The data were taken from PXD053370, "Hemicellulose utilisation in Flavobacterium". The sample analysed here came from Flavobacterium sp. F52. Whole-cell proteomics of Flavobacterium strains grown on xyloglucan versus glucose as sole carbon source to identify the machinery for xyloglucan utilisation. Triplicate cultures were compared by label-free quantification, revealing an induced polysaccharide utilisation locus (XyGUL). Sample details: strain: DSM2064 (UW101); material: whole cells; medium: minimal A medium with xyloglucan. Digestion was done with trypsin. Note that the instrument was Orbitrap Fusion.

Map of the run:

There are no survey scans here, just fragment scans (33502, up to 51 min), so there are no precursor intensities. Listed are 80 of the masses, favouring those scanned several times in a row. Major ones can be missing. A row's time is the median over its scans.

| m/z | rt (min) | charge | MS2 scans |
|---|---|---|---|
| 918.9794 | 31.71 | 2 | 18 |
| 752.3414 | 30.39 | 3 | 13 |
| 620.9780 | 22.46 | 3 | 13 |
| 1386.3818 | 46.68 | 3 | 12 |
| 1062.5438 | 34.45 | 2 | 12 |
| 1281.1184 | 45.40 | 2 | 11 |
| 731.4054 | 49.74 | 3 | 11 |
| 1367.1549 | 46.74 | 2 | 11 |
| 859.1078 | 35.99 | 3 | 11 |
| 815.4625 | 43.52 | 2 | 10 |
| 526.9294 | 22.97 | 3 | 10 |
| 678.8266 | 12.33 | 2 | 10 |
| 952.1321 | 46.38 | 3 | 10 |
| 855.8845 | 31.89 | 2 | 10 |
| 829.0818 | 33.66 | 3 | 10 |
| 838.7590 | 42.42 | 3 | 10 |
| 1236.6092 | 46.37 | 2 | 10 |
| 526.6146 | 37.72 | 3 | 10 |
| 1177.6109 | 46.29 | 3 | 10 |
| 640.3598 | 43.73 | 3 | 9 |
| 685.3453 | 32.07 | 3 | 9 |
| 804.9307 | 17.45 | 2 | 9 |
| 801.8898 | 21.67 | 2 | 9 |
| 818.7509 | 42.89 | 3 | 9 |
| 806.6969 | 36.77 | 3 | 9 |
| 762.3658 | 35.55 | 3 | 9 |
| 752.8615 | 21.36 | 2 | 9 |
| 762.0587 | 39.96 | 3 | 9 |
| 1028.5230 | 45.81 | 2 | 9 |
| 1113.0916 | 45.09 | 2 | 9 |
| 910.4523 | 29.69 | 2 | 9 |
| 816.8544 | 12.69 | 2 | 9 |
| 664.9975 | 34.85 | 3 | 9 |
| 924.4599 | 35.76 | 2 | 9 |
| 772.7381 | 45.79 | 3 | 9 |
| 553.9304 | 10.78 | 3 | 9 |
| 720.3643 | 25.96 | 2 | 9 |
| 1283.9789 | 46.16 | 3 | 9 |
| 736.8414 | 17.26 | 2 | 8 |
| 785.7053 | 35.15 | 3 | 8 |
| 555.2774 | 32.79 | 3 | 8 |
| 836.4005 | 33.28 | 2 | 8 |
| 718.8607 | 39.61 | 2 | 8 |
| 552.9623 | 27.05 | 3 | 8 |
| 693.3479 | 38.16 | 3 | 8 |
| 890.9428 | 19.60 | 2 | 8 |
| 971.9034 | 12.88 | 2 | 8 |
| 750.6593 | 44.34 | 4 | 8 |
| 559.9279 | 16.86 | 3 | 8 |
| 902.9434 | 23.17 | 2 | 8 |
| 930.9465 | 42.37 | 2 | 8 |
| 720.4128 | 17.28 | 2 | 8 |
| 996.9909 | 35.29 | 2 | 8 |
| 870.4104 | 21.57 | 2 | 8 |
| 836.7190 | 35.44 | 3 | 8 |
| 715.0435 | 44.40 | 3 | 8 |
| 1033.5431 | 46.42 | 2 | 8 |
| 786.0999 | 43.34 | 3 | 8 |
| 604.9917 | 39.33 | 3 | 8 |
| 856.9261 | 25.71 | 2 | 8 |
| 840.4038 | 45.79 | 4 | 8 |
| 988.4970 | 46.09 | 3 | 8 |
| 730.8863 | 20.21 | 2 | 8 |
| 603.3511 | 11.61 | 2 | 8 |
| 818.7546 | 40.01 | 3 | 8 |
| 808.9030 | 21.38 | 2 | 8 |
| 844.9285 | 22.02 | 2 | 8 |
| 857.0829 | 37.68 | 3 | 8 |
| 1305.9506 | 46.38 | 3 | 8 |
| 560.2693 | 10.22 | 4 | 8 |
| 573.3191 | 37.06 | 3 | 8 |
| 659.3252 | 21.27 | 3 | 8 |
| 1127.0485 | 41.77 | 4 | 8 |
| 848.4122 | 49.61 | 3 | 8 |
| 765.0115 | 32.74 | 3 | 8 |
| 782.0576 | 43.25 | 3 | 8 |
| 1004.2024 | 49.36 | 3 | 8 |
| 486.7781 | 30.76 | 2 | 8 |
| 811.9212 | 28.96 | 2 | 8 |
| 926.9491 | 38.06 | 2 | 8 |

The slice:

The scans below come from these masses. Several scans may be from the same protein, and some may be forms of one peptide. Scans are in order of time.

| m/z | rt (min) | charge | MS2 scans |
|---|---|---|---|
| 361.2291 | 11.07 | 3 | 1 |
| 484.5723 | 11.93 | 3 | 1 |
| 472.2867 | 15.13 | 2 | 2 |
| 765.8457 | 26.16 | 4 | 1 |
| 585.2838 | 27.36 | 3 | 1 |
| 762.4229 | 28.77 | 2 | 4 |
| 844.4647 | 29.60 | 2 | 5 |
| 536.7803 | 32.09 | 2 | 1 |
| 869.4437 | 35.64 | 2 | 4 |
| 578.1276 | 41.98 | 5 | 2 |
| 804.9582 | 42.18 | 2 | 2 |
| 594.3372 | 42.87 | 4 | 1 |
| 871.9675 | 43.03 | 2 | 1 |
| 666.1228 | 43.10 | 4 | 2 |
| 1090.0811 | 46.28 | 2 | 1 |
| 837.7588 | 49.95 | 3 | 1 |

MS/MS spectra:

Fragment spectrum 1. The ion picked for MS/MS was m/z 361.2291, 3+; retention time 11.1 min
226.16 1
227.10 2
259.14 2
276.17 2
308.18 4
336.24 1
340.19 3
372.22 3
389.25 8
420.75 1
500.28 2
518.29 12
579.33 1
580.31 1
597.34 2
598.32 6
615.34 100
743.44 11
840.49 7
Assignments: 276.17 y2; 389.25 y3; 518.29 y4; 615.34 y5; 308.18 y5^2+; 743.44 y6; 372.22 y6^2+; 840.49 y7; 420.75 y7^2+; 259.14 y2-NH3; 500.28 y4-H2O; 597.34 y5-H2O; 598.32 y5-NH3; 227.10 internal-PE; 340.19 internal-PEI
Proposed sequence: LKPKPEITR
How sure: 99%
Not ruled out: -

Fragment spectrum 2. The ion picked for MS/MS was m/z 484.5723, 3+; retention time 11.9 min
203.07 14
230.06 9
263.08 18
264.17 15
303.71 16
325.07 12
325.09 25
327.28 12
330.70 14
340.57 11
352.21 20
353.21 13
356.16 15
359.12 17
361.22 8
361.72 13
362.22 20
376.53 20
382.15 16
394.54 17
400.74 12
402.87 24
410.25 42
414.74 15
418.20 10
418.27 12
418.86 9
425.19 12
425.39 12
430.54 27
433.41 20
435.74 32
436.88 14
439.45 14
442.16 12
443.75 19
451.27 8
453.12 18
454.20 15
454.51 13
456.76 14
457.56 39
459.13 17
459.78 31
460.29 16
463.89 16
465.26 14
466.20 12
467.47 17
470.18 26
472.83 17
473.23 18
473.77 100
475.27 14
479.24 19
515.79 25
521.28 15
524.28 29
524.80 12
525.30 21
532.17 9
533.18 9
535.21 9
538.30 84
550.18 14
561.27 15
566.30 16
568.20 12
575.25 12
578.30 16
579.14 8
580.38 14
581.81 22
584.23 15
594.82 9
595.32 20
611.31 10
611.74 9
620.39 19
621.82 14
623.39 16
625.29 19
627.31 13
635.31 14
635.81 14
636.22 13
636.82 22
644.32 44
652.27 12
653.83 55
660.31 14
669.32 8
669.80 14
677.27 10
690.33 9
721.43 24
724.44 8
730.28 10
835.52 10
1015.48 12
Assignments: 263.08 y2; 620.39 b5; 721.43 b6; 361.22 b6^2+; 473.77 b8^2+; 538.30 b9^2+; 595.32 b10^2+; 359.12 y3-H2O; 352.21 b6-H2O^2+; 400.74 b7-H2O^2+; 465.26 b8-NH3^2+; 644.32 b11-NH3^2+; 327.28 a3; 584.23 internal-PQEND
Proposed sequence: KLLHQTPQENDE
How sure: 90%
Not ruled out: -

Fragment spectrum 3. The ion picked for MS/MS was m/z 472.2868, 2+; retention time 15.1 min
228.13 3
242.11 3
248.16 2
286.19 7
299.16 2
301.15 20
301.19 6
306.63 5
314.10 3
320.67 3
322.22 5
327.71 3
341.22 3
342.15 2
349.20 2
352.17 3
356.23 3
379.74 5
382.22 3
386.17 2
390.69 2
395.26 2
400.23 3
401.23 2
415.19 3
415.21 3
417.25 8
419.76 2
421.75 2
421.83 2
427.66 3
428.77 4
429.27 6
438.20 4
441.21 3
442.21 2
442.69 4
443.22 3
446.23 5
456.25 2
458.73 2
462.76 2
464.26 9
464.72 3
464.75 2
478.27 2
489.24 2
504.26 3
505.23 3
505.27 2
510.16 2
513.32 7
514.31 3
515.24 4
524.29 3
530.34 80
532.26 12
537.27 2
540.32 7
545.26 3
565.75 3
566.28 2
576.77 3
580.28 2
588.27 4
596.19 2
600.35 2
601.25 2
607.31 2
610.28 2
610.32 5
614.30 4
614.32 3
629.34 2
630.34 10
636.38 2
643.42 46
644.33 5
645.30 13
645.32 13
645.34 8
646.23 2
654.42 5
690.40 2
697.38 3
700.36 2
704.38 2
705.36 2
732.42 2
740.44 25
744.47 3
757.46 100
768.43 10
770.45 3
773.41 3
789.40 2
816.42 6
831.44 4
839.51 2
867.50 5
Assignments: 417.25 y3; 530.34 y4; 643.42 y5; 322.22 y5^2+; 757.46 y6; 428.77 y7^2+; 301.15 b3; 400.23 y3-NH3; 740.44 y6-NH3; 839.51 y7-NH3; 228.13 internal-NI
Proposed sequence: SVNILNKR
How sure: 98%
Not ruled out: -
Probably mixed in: KWTVEPGK (2+), giving 301.19 y3; 630.34 y6; 644.33 b5; 816.42 y7

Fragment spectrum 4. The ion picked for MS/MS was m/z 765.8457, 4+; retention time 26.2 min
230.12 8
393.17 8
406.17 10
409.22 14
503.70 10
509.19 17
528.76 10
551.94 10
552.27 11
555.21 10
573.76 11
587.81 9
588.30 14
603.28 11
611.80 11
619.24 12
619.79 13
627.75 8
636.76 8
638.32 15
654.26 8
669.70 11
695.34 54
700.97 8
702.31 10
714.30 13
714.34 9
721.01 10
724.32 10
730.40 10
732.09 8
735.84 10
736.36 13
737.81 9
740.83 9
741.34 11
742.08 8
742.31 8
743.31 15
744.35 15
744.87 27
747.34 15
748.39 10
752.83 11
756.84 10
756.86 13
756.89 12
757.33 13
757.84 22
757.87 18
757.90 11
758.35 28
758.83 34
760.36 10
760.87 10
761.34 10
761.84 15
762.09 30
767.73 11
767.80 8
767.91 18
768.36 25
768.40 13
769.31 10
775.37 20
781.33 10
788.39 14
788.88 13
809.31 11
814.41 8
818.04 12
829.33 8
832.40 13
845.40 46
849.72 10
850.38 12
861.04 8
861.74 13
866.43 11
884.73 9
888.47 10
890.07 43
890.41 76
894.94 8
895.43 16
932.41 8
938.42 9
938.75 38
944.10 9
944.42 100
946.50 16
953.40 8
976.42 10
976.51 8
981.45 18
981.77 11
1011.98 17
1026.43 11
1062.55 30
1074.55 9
Assignments: 409.22 y3; 730.40 y6; 888.47 y8; 587.81 y11^2+; 638.32 y12^2+; 695.34 y13^2+; 845.40 y16^2+; 894.94 y17^2+; 1011.98 y19^2+; 818.04 y22^3+; 890.07 y24^3+; 944.42 y25^3+; 230.12 b2; 393.17 b3; 636.76 b10^2+; 861.04 b23^3+; 884.73 b24^3+; 814.41 y7-NH3; 528.76 y10-NH3^2+; 627.75 b10-H2O^2+; 761.34 prec-H2O^4+; 509.19 internal-YSEE; 890.41 y24^3+ isotope
Proposed sequence: TQYSEEYHSFVN[Deamidated]GQNTTQGGTHLAAYR
How sure: 40%
Not ruled out: TQYSEEYHSFVNGQN[Deamidated]TTQGGTHLAAYR 25%; TQYSEEYHSFVNGQ[Deamidated]NTTQGGTHLAAYR 25%
The fragments leave the site open.

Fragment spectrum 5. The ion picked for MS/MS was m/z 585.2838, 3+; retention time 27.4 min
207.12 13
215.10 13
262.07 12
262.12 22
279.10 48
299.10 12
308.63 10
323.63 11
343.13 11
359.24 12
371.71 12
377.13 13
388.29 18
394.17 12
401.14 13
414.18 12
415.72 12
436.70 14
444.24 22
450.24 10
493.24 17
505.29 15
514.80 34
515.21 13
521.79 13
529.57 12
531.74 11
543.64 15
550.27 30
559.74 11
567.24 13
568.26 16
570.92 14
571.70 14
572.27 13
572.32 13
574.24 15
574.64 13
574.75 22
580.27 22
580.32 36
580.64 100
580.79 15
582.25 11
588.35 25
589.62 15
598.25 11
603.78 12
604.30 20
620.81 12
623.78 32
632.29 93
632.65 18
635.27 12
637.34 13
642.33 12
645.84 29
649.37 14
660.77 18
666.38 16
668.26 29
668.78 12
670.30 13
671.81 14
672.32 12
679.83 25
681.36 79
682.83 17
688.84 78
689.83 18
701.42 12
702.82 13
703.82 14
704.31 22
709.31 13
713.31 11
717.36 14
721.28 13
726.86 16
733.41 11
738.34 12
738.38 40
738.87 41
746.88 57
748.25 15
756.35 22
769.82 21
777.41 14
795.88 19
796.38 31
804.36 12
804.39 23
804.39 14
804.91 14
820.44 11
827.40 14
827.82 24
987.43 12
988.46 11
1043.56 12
Assignments: 388.29 y3; 777.41 y6; 568.26 y9^2+; 603.78 y10^2+; 632.29 y11^2+; 688.84 y12^2+; 738.38 y13^2+; 795.88 y14^2+; 279.10 b2; 804.36 b14^2+; 623.78 y11-NH3^2+; 679.83 y12-H2O^2+; 738.87 y13^2+ isotope; 796.38 y14^2+ isotope
Proposed sequence: YDVLGADDQEMELKK
How sure: 99%
Not ruled out: -

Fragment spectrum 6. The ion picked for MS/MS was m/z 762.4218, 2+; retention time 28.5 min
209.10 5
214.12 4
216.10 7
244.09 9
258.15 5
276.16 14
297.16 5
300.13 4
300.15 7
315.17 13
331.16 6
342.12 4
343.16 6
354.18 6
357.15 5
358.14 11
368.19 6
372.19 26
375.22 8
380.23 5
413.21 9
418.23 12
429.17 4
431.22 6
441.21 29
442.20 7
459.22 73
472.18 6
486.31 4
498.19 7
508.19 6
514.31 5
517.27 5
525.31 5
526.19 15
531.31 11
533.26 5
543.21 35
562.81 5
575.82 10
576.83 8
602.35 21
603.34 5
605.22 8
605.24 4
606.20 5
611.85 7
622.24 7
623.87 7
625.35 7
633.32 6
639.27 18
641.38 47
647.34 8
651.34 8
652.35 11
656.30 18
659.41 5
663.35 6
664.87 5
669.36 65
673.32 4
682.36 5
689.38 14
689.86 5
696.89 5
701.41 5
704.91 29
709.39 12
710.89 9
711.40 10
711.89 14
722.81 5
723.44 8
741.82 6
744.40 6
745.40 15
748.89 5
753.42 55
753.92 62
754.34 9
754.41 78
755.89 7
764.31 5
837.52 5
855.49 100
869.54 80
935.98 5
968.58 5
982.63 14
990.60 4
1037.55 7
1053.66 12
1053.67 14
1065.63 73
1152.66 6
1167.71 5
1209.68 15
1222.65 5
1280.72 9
Assignments: 276.16 y2; 375.22 y3; 602.35 y5; 701.41 y6; 855.49 y8; 968.58 y9; 1065.63 y10; 1152.66 y11; 576.83 y11^2+; 1209.68 y12; 1280.72 y13; 704.91 y14^2+; 315.17 b3; 372.19 b4; 459.22 b5; 669.36 b7; 689.38 b14^2+; 297.16 b3-H2O; 354.18 b4-H2O; 441.21 b5-H2O; 442.20 b5-NH3; 651.34 b7-H2O; 431.22 a5; 753.42 prec-H2O^2+; 753.92 prec-NH3^2+; 214.12 internal-VN; 216.10 internal-AGS; 368.19 internal-PGVN
Proposed sequence: DKAGSPLPGVNIVEK
How sure: 99%
Not ruled out: -

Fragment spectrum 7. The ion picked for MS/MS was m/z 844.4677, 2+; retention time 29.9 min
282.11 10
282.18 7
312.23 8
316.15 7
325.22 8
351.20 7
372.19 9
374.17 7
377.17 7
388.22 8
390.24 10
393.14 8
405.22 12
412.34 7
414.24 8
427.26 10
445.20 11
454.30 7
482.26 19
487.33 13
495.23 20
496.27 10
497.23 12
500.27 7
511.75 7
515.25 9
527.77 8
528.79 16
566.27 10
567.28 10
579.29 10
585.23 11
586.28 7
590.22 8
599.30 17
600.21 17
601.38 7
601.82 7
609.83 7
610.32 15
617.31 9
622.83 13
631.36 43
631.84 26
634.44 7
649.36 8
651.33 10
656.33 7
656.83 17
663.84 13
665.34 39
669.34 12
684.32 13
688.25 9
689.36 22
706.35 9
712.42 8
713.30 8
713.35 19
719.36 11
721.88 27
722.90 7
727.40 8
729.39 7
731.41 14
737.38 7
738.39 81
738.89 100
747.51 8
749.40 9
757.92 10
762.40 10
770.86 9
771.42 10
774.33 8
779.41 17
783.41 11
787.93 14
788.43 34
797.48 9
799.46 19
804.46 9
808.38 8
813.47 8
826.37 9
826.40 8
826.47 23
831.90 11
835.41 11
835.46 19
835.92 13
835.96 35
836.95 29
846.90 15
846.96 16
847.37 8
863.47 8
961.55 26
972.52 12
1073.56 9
Assignments: 487.33 y4; 961.55 y8; 631.36 y11^2+; 738.39 y13^2+; 787.93 y14^2+; 312.23 b3; 599.30 b6; 727.40 b7; 826.47 b8; 527.77 b10^2+; 665.34 b12^2+; 721.88 b13^2+; 771.42 b14^2+; 731.41 y6-NH3; 622.83 y11-NH3^2+; 729.39 y13-H2O^2+; 779.41 y14-NH3^2+; 405.22 b8-NH3^2+; 656.33 b12-H2O^2+; 656.83 b12-NH3^2+; 762.40 b14-H2O^2+; 835.46 prec-H2O^2+; 835.96 prec-NH3^2+; 738.89 y13^2+ isotope
Proposed sequence: LVVDGDKVNNFQIVK
How sure: 99%
Not ruled out: -

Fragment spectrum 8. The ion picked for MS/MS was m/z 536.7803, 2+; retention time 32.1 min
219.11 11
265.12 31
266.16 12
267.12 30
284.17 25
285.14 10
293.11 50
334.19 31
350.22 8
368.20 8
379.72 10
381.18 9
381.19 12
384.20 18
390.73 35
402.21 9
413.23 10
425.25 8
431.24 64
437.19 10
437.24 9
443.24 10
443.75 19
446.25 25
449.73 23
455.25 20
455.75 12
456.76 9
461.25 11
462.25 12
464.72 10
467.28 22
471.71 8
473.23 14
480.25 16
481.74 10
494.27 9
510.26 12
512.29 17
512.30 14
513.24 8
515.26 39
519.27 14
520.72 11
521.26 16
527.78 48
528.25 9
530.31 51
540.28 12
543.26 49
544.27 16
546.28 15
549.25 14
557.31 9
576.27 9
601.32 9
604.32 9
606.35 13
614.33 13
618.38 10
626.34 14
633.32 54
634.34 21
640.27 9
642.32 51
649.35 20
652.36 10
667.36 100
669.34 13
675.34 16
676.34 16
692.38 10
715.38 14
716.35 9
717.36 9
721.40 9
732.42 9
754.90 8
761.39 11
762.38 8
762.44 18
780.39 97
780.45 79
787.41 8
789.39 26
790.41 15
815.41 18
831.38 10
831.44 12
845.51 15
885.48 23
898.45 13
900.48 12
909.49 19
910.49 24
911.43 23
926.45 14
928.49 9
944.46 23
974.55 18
Assignments: 284.17 y2; 431.24 y3; 530.31 y4; 667.36 y5; 334.19 y5^2+; 780.45 y6; 390.73 y6^2+; 909.49 y7; 455.25 y7^2+; 293.11 b2; 543.26 b4; 642.32 b5; 789.39 b6; 926.45 b7; 512.30 y4-H2O; 446.25 y7-H2O^2+; 515.26 a4; 761.39 a6; 898.45 a7; 527.78 prec-H2O^2+; 350.22 internal-LHV; 384.20 internal-HVF; 521.26 internal-HVFH
Proposed sequence: YELHVFHK
How sure: 99%
Not ruled out: -

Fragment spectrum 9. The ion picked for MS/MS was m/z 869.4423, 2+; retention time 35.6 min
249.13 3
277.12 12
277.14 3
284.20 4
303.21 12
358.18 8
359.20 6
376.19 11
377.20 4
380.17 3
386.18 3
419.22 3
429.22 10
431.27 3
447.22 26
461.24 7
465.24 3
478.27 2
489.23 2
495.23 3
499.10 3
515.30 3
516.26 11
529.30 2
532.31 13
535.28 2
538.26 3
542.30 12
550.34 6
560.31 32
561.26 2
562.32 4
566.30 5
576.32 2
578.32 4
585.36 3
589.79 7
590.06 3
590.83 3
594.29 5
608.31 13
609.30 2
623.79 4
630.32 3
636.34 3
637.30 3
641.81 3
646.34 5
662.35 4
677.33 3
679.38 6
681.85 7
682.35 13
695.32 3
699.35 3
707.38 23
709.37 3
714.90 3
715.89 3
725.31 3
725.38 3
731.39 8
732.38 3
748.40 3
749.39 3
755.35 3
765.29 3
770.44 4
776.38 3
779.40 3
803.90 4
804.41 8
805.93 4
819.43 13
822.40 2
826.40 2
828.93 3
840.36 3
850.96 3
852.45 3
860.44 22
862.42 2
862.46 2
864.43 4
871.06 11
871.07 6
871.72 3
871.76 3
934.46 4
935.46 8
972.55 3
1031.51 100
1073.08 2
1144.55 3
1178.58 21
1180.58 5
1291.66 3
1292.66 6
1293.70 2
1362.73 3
Assignments: 303.21 y2; 748.40 y7; 819.43 y8; 934.46 y9; 1031.51 y10; 516.26 y10^2+; 1178.58 y11; 589.79 y11^2+; 1291.66 y12; 646.34 y12^2+; 681.85 y13^2+; 731.39 y14^2+; 277.12 b2; 376.19 b3; 447.22 b4; 560.31 b5; 707.38 b6; 804.41 b7; 630.32 y6-NH3; 358.18 b3-H2O; 429.22 b4-H2O; 542.30 b5-H2O; 1144.55 b11-H2O; 249.13 a2; 532.31 a5; 679.38 a6; 860.44 prec-H2O^2+; 284.20 internal-VAL; 431.27 internal-FVAL
Proposed sequence: EFVALFPDATATGDKR
How sure: 99%
Not ruled out: -

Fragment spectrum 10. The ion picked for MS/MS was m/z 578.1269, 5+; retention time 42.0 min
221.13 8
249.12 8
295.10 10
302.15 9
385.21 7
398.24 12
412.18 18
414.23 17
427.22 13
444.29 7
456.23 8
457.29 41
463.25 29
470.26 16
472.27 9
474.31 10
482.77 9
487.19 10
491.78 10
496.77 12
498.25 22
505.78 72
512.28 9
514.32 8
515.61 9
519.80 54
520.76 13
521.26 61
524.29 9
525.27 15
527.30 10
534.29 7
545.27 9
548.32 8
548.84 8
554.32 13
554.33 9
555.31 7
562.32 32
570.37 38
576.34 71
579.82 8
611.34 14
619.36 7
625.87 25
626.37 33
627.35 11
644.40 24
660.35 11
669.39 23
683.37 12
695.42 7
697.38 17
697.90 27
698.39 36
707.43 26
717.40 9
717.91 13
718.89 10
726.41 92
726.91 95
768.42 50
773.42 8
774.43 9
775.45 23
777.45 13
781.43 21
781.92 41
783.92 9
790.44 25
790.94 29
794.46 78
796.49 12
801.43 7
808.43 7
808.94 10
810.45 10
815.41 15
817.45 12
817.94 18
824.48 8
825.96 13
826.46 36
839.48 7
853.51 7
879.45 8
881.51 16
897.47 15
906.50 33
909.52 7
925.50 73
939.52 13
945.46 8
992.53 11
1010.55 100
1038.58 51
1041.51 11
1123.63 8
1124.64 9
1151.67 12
Assignments: 457.29 y4; 570.37 y5; 707.43 y6; 794.46 y7; 925.50 y8; 463.25 y8^2+; 1038.58 y9; 519.80 y9^2+; 1151.67 y10; 576.34 y10^2+; 625.87 y11^2+; 669.39 y12^2+; 697.90 y13^2+; 726.41 y14^2+; 790.44 y15^2+; 527.30 y15^3+; 825.96 y16^2+; 385.21 b4; 824.48 b8; 939.52 b9; 470.26 b9^2+; 1010.55 b10; 505.78 b10^2+; 1123.63 b11; 562.32 b11^2+; 717.40 y14-H2O^2+; 781.43 y15-H2O^2+; 781.92 y15-NH3^2+; 817.45 y16-NH3^2+; 992.53 b10-H2O; 496.77 b10-H2O^2+; 796.49 a8; 398.24 internal-AKPT; 427.22 internal-PTID; 498.25 internal-PTIDA; 611.34 internal-PTIDAI; 626.37 y11^2+ isotope; 698.39 y13^2+ isotope; 717.91 y14-H2O^2+ isotope; 726.91 y14^2+ isotope; 790.94 y15^2+ isotope; 817.94 y16-NH3^2+ isotope; 1124.64 b11 isotope
Proposed sequence: IEAAKPTIDAILAQGGSVILMSHLGRPK
How sure: 99%
Not ruled out: -

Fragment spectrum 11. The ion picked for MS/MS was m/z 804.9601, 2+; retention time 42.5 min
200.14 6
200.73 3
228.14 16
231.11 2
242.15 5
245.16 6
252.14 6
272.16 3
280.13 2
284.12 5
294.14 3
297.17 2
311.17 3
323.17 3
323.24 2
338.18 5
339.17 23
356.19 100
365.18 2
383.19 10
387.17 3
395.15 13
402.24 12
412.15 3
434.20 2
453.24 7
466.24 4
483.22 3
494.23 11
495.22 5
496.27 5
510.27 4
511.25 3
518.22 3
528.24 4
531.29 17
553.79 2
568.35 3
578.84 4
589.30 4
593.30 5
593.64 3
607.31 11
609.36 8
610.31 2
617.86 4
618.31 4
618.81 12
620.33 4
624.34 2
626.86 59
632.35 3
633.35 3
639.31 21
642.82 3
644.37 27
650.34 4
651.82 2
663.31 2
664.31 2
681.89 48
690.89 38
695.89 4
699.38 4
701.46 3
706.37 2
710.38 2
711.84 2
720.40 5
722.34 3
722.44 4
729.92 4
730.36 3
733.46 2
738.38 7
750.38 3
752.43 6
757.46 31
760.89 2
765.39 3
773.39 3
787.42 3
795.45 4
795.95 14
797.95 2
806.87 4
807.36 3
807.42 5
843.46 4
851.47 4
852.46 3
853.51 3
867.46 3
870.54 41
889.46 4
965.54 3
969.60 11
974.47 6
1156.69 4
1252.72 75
Assignments: 402.24 y3; 531.29 y4; 644.37 y5; 757.46 y6; 870.54 y7; 969.60 y8; 1252.72 y11; 626.86 y11^2+; 690.89 y12^2+; 356.19 b3; 453.24 b4; 510.27 b5; 639.31 b6; 738.38 b7; 853.51 y7-NH3; 617.86 y11-H2O^2+; 681.89 y12-H2O^2+; 338.18 b3-H2O; 339.17 b3-NH3; 200.14 a2; 710.38 a7; 795.45 prec-H2O^2+; 795.95 prec-NH3^2+; 284.12 internal-PGE; 383.19 internal-PGEV; 496.27 internal-PGEVL; 609.36 internal-PGEVLL
Proposed sequence: NLQPGEVLLLENLR with an M+1 precursor
How sure: 90%
Not ruled out: -

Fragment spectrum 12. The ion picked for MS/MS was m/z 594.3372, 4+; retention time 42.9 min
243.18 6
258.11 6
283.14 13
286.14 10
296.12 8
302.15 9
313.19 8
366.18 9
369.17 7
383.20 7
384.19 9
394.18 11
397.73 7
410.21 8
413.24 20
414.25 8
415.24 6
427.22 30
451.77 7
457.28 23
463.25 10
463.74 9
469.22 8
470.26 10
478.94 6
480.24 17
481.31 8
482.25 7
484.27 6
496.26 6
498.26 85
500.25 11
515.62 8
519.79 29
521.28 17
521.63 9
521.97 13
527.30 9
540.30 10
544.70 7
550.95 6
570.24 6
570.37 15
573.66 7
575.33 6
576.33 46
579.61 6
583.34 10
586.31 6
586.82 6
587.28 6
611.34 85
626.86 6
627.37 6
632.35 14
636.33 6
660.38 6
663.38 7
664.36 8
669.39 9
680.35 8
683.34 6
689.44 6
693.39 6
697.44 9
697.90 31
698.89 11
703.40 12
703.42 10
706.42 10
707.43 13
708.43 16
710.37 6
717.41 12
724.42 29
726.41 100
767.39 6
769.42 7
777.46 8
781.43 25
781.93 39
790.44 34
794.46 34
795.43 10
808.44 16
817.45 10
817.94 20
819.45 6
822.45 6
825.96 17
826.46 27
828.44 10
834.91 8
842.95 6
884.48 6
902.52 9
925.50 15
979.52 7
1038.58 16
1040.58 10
Against scan 10, this peptide measures about 512.28 Da lighter. Recurring here: that scan's y9^2+, y10^2+, y12^2+, y13^2+, y14^2+, y15^2+, y15^3+ and y16^2+. Shifted by that mass: that scan's b11 to 611.34 (b6 here).
Assignments: 457.28 y4; 570.37 y5; 707.43 y6; 794.46 y7; 397.73 y7^2+; 925.50 y8; 463.25 y8^2+; 1038.58 y9; 519.79 y9^2+; 576.33 y10^2+; 669.39 y12^2+; 697.90 y13^2+; 726.41 y14^2+; 790.44 y15^2+; 527.30 y15^3+; 825.96 y16^2+; 427.22 b4; 498.26 b5; 611.34 b6; 724.42 b7; 660.38 y12-H2O^2+; 717.41 y14-H2O^2+; 781.43 y15-H2O^2+; 781.93 y15-NH3^2+; 817.45 y16-NH3^2+; 480.24 b5-H2O; 706.42 b7-H2O; 979.52 b20-NH3^2+; 583.34 a6; 413.24 internal-IDAI; 469.22 internal-LMSH; 826.46 y16^2+ isotope
Proposed sequence: PTIDAILAQGGSVILMSHLGRPK
How sure: 99%
Not ruled out: -

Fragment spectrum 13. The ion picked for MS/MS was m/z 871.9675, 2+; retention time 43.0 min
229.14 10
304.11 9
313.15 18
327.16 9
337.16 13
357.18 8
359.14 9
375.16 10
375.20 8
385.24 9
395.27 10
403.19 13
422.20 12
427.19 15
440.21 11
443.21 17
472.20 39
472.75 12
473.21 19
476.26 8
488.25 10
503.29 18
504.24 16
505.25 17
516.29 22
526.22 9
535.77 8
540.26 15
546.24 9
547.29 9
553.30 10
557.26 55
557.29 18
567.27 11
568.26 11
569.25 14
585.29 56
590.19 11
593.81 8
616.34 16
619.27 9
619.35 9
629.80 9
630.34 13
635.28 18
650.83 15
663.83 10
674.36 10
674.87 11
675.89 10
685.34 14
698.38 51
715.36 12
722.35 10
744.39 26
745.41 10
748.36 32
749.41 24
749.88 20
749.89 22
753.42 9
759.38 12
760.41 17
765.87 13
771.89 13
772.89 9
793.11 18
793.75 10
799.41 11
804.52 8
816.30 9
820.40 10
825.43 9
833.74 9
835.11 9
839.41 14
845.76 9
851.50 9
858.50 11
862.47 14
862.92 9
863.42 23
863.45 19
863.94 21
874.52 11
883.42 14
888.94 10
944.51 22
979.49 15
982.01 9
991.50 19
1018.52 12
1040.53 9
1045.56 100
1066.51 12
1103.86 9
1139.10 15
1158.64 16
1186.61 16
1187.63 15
Assignments: 516.29 y4; 744.39 y6; 944.51 y8; 472.75 y8^2+; 1045.56 y9; 1158.64 y10; 472.20 b4; 585.29 b5; 698.38 b6; 799.41 b7; 749.41 y13-NH3^2+; 567.27 b5-H2O; 568.26 b5-NH3; 557.29 a5; 863.45 prec-NH3^2+
Proposed sequence: LDENLITSLDLLNNR
How sure: 90%
Not ruled out: -
Probably mixed in: EALENPVELLMNGDAK (2+), giving 443.21 b4; 504.24 y5; 557.26 b5; 635.28 y6; 748.36 y7; 1186.61 y11

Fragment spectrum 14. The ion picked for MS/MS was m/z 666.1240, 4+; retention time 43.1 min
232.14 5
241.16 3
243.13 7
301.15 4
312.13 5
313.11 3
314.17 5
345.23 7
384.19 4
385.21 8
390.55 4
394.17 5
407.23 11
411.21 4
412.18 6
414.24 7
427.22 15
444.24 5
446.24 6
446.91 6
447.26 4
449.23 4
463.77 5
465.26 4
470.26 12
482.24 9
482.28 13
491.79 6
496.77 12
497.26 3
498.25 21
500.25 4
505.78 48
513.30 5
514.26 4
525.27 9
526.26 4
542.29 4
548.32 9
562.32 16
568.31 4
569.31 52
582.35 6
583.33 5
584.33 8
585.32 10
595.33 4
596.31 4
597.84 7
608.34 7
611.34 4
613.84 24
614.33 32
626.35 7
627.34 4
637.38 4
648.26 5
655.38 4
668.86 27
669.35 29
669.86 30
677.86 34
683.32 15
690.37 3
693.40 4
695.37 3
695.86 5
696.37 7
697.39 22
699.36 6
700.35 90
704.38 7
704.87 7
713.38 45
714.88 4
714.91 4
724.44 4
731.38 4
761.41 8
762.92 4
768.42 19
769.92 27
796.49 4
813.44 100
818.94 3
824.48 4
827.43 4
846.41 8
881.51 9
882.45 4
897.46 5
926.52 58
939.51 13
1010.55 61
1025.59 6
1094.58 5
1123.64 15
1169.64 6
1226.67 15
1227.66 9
Against scan 10, this peptide measures about 225.13 Da lighter. The peaks in common include scan 10's b4, b8, b9, b9^2+, b10, b10^2+, b11 and b11^2+. Moved by the same mass, divided by the ion's charge: scan 10's y6 to 482.28 (y4 here), y9 to 813.44 (y7 here), y9^2+ to 407.23 (y7^2+ here), y10^2+ to 463.77 (y8^2+ here), y13^2+ to 585.32 (y11^2+ here).
Assignments: 232.14 y2; 345.23 y3; 482.28 y4; 569.31 y5; 700.35 y6; 813.44 y7; 407.23 y7^2+; 926.52 y8; 463.77 y8^2+; 1025.59 y9; 1169.64 y11; 585.32 y11^2+; 390.55 y11^3+; 1226.67 y12; 613.84 y12^2+; 677.86 y13^2+; 713.38 y14^2+; 769.92 y15^2+; 243.13 b2; 314.17 b3; 385.21 b4; 513.30 b5; 824.48 b8; 939.51 b9; 470.26 b9^2+; 1010.55 b10; 505.78 b10^2+; 1123.64 b11; 562.32 b11^2+; 818.94 b17^2+; 465.26 y4-NH3; 683.32 y6-NH3; 668.86 y13-H2O^2+; 669.35 y13-NH3^2+; 704.38 y14-H2O^2+; 704.87 y14-NH3^2+; 761.41 y15-NH3^2+; 693.40 b7-H2O; 496.77 b10-H2O^2+; 497.26 b10-NH3^2+; 796.49 a8; 301.15 internal-GGSV; 427.22 internal-PTID; 498.25 internal-PTIDA; 611.34 internal-PTIDAI; 614.33 y12^2+ isotope; 669.86 y13-NH3^2+ isotope
Proposed sequence: IEAAKPTIDAILAQGGSVILMSHLGR
How sure: 99%
Not ruled out: -

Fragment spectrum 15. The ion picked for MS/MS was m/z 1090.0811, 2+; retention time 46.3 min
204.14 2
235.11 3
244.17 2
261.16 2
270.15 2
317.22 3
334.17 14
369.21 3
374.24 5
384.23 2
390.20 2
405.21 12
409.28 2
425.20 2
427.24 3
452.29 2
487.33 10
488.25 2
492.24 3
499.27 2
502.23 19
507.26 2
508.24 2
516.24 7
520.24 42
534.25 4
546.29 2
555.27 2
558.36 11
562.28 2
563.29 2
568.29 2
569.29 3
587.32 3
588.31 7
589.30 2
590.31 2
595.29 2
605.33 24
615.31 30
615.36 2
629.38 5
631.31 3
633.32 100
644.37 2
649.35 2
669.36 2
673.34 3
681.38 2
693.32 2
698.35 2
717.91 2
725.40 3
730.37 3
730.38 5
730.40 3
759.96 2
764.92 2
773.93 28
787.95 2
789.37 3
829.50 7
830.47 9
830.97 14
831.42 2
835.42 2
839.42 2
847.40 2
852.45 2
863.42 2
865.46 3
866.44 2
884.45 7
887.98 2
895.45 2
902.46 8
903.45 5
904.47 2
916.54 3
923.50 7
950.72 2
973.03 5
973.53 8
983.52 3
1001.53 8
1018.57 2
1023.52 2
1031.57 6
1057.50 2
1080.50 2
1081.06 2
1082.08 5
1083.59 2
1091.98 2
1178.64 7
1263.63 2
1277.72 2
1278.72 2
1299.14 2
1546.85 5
Assignments: 317.22 y3; 487.33 y5; 558.36 y6; 829.50 y9; 916.54 y10; 1031.57 y11; 1178.64 y12; 1277.72 y13; 725.40 y15^2+; 1546.85 y16; 773.93 y16^2+; 830.47 y17^2+; 887.98 y18^2+; 923.50 y19^2+; 973.03 y20^2+; 235.11 b2; 334.17 b3; 405.21 b4; 520.24 b5; 633.32 b6; 730.38 b7; 831.42 b8; 902.46 b9; 1001.53 b10; 1263.63 b12; 764.92 y16-H2O^2+; 502.23 b5-H2O; 615.31 b6-H2O; 884.45 b9-H2O; 983.52 b10-H2O; 492.24 a5; 605.33 a6; 973.53 a10; 1081.06 prec-H2O^2+; 369.21 internal-PTAV; 631.31 internal-PTAVFD; 830.97 y17^2+ isotope; 1278.72 y13 isotope
Proposed sequence: SFVADLPTAVFDSSLAAGILGK
How sure: 98%
Not ruled out: -

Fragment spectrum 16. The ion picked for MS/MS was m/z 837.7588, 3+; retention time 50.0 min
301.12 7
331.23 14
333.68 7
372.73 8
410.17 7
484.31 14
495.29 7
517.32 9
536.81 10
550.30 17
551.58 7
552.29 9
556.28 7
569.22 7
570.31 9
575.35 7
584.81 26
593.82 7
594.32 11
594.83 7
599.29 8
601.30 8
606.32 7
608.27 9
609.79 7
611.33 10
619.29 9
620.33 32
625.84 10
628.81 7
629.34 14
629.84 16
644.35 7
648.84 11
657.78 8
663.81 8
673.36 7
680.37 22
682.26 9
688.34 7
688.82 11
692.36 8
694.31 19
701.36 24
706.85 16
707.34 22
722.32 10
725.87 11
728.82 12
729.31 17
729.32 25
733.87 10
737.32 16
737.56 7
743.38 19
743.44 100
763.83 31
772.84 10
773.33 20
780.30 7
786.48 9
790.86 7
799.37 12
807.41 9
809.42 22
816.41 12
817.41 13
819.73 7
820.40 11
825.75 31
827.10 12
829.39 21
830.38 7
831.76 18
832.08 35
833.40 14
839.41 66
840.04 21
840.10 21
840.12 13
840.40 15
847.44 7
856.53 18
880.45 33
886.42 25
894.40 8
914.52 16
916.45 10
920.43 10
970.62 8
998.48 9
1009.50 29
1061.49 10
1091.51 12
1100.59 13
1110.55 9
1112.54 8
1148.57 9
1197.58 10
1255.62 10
Assignments: 331.23 y3; 517.32 y4; 680.37 y5; 809.42 y6; 880.45 y7; 1009.50 y8; 1110.55 y9; 1197.58 y10; 599.29 y10^2+; 706.85 y13^2+; 799.37 y15^2+; 920.43 y17^2+; 484.31 b4; 914.52 b8; 550.30 b10^2+; 593.82 b11^2+; 629.34 b12^2+; 701.36 b14^2+; 816.41 b16^2+; 916.45 b18^2+; 619.29 y11-NH3^2+; 790.86 y15-NH3^2+; 584.81 b11-H2O^2+; 620.33 b12-H2O^2+; 648.84 b13-H2O^2+; 692.36 b14-H2O^2+; 743.38 b15-NH3^2+; 807.41 b16-H2O^2+; 831.76 prec-H2O^3+; 832.08 prec-NH3^3+; 629.84 b12^2+ isotope
Proposed sequence: LKLETSLEGQSAGSTEAEYWIAK
How sure: 99%
Not ruled out: -

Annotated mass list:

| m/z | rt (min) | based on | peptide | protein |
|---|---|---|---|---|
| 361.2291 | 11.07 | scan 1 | LKPKPEITR | DNA topoisomerase (ATP-hydrolyzing) (A0AAC9CWJ5) |
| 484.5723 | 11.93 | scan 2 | KLLHQTPQENDE | - |
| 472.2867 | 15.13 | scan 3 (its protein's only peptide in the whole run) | SVNILNKR | smpB (rests on one peptide) |
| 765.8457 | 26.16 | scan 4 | TQYSEEYHSFVN[Deamidated]GQNTTQGGTHLAAYR (site uncertain) | DNA topoisomerase (ATP-hydrolyzing) (A0AAC9CWJ5) |
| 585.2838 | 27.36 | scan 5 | YDVLGADDQEMELKK | Cytochrome c oxidase cbb3-type subunit 3 (A0ABY0LHZ3) |
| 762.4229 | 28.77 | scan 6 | DKAGSPLPGVNIVEK | - |
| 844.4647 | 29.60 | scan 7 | LVVDGDKVNNFQIVK | - |
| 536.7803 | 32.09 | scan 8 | YELHVFHK | - |
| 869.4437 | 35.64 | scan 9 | EFVALFPDATATGDKR | Starch-binding associating with outer membrane (A0ABY0L941) |
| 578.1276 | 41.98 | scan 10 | IEAAKPTIDAILAQGGSVILMSHLGRPK | pgk |
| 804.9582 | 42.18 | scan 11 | NLQPGEVLLLENLR with an M+1 precursor | - |
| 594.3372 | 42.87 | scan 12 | PTIDAILAQGGSVILMSHLGRPK | pgk |
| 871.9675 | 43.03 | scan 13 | LDENLITSLDLLNNR | - |
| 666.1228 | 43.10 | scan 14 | IEAAKPTIDAILAQGGSVILMSHLGR | pgk |
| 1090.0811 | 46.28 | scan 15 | SFVADLPTAVFDSSLAAGILGK | - |
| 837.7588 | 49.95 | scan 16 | LKLETSLEGQSAGSTEAEYWIAK | - |

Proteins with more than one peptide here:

- Scans 1 and 4: 2 peptides of DNA topoisomerase (ATP-hydrolyzing) (gyrB_1, A0AAC9CWJ5, Flavobacterium anhuiense). These scans cover residues 246-272 and 548-556 of its 622 residues.
- Scans 10, 12 and 14: 3 peptides of Phosphoglycerate kinase (pgk, A0A444VWL8, Flavobacterium anhuiense). These scans cover residues 36-63 of its 395 residues.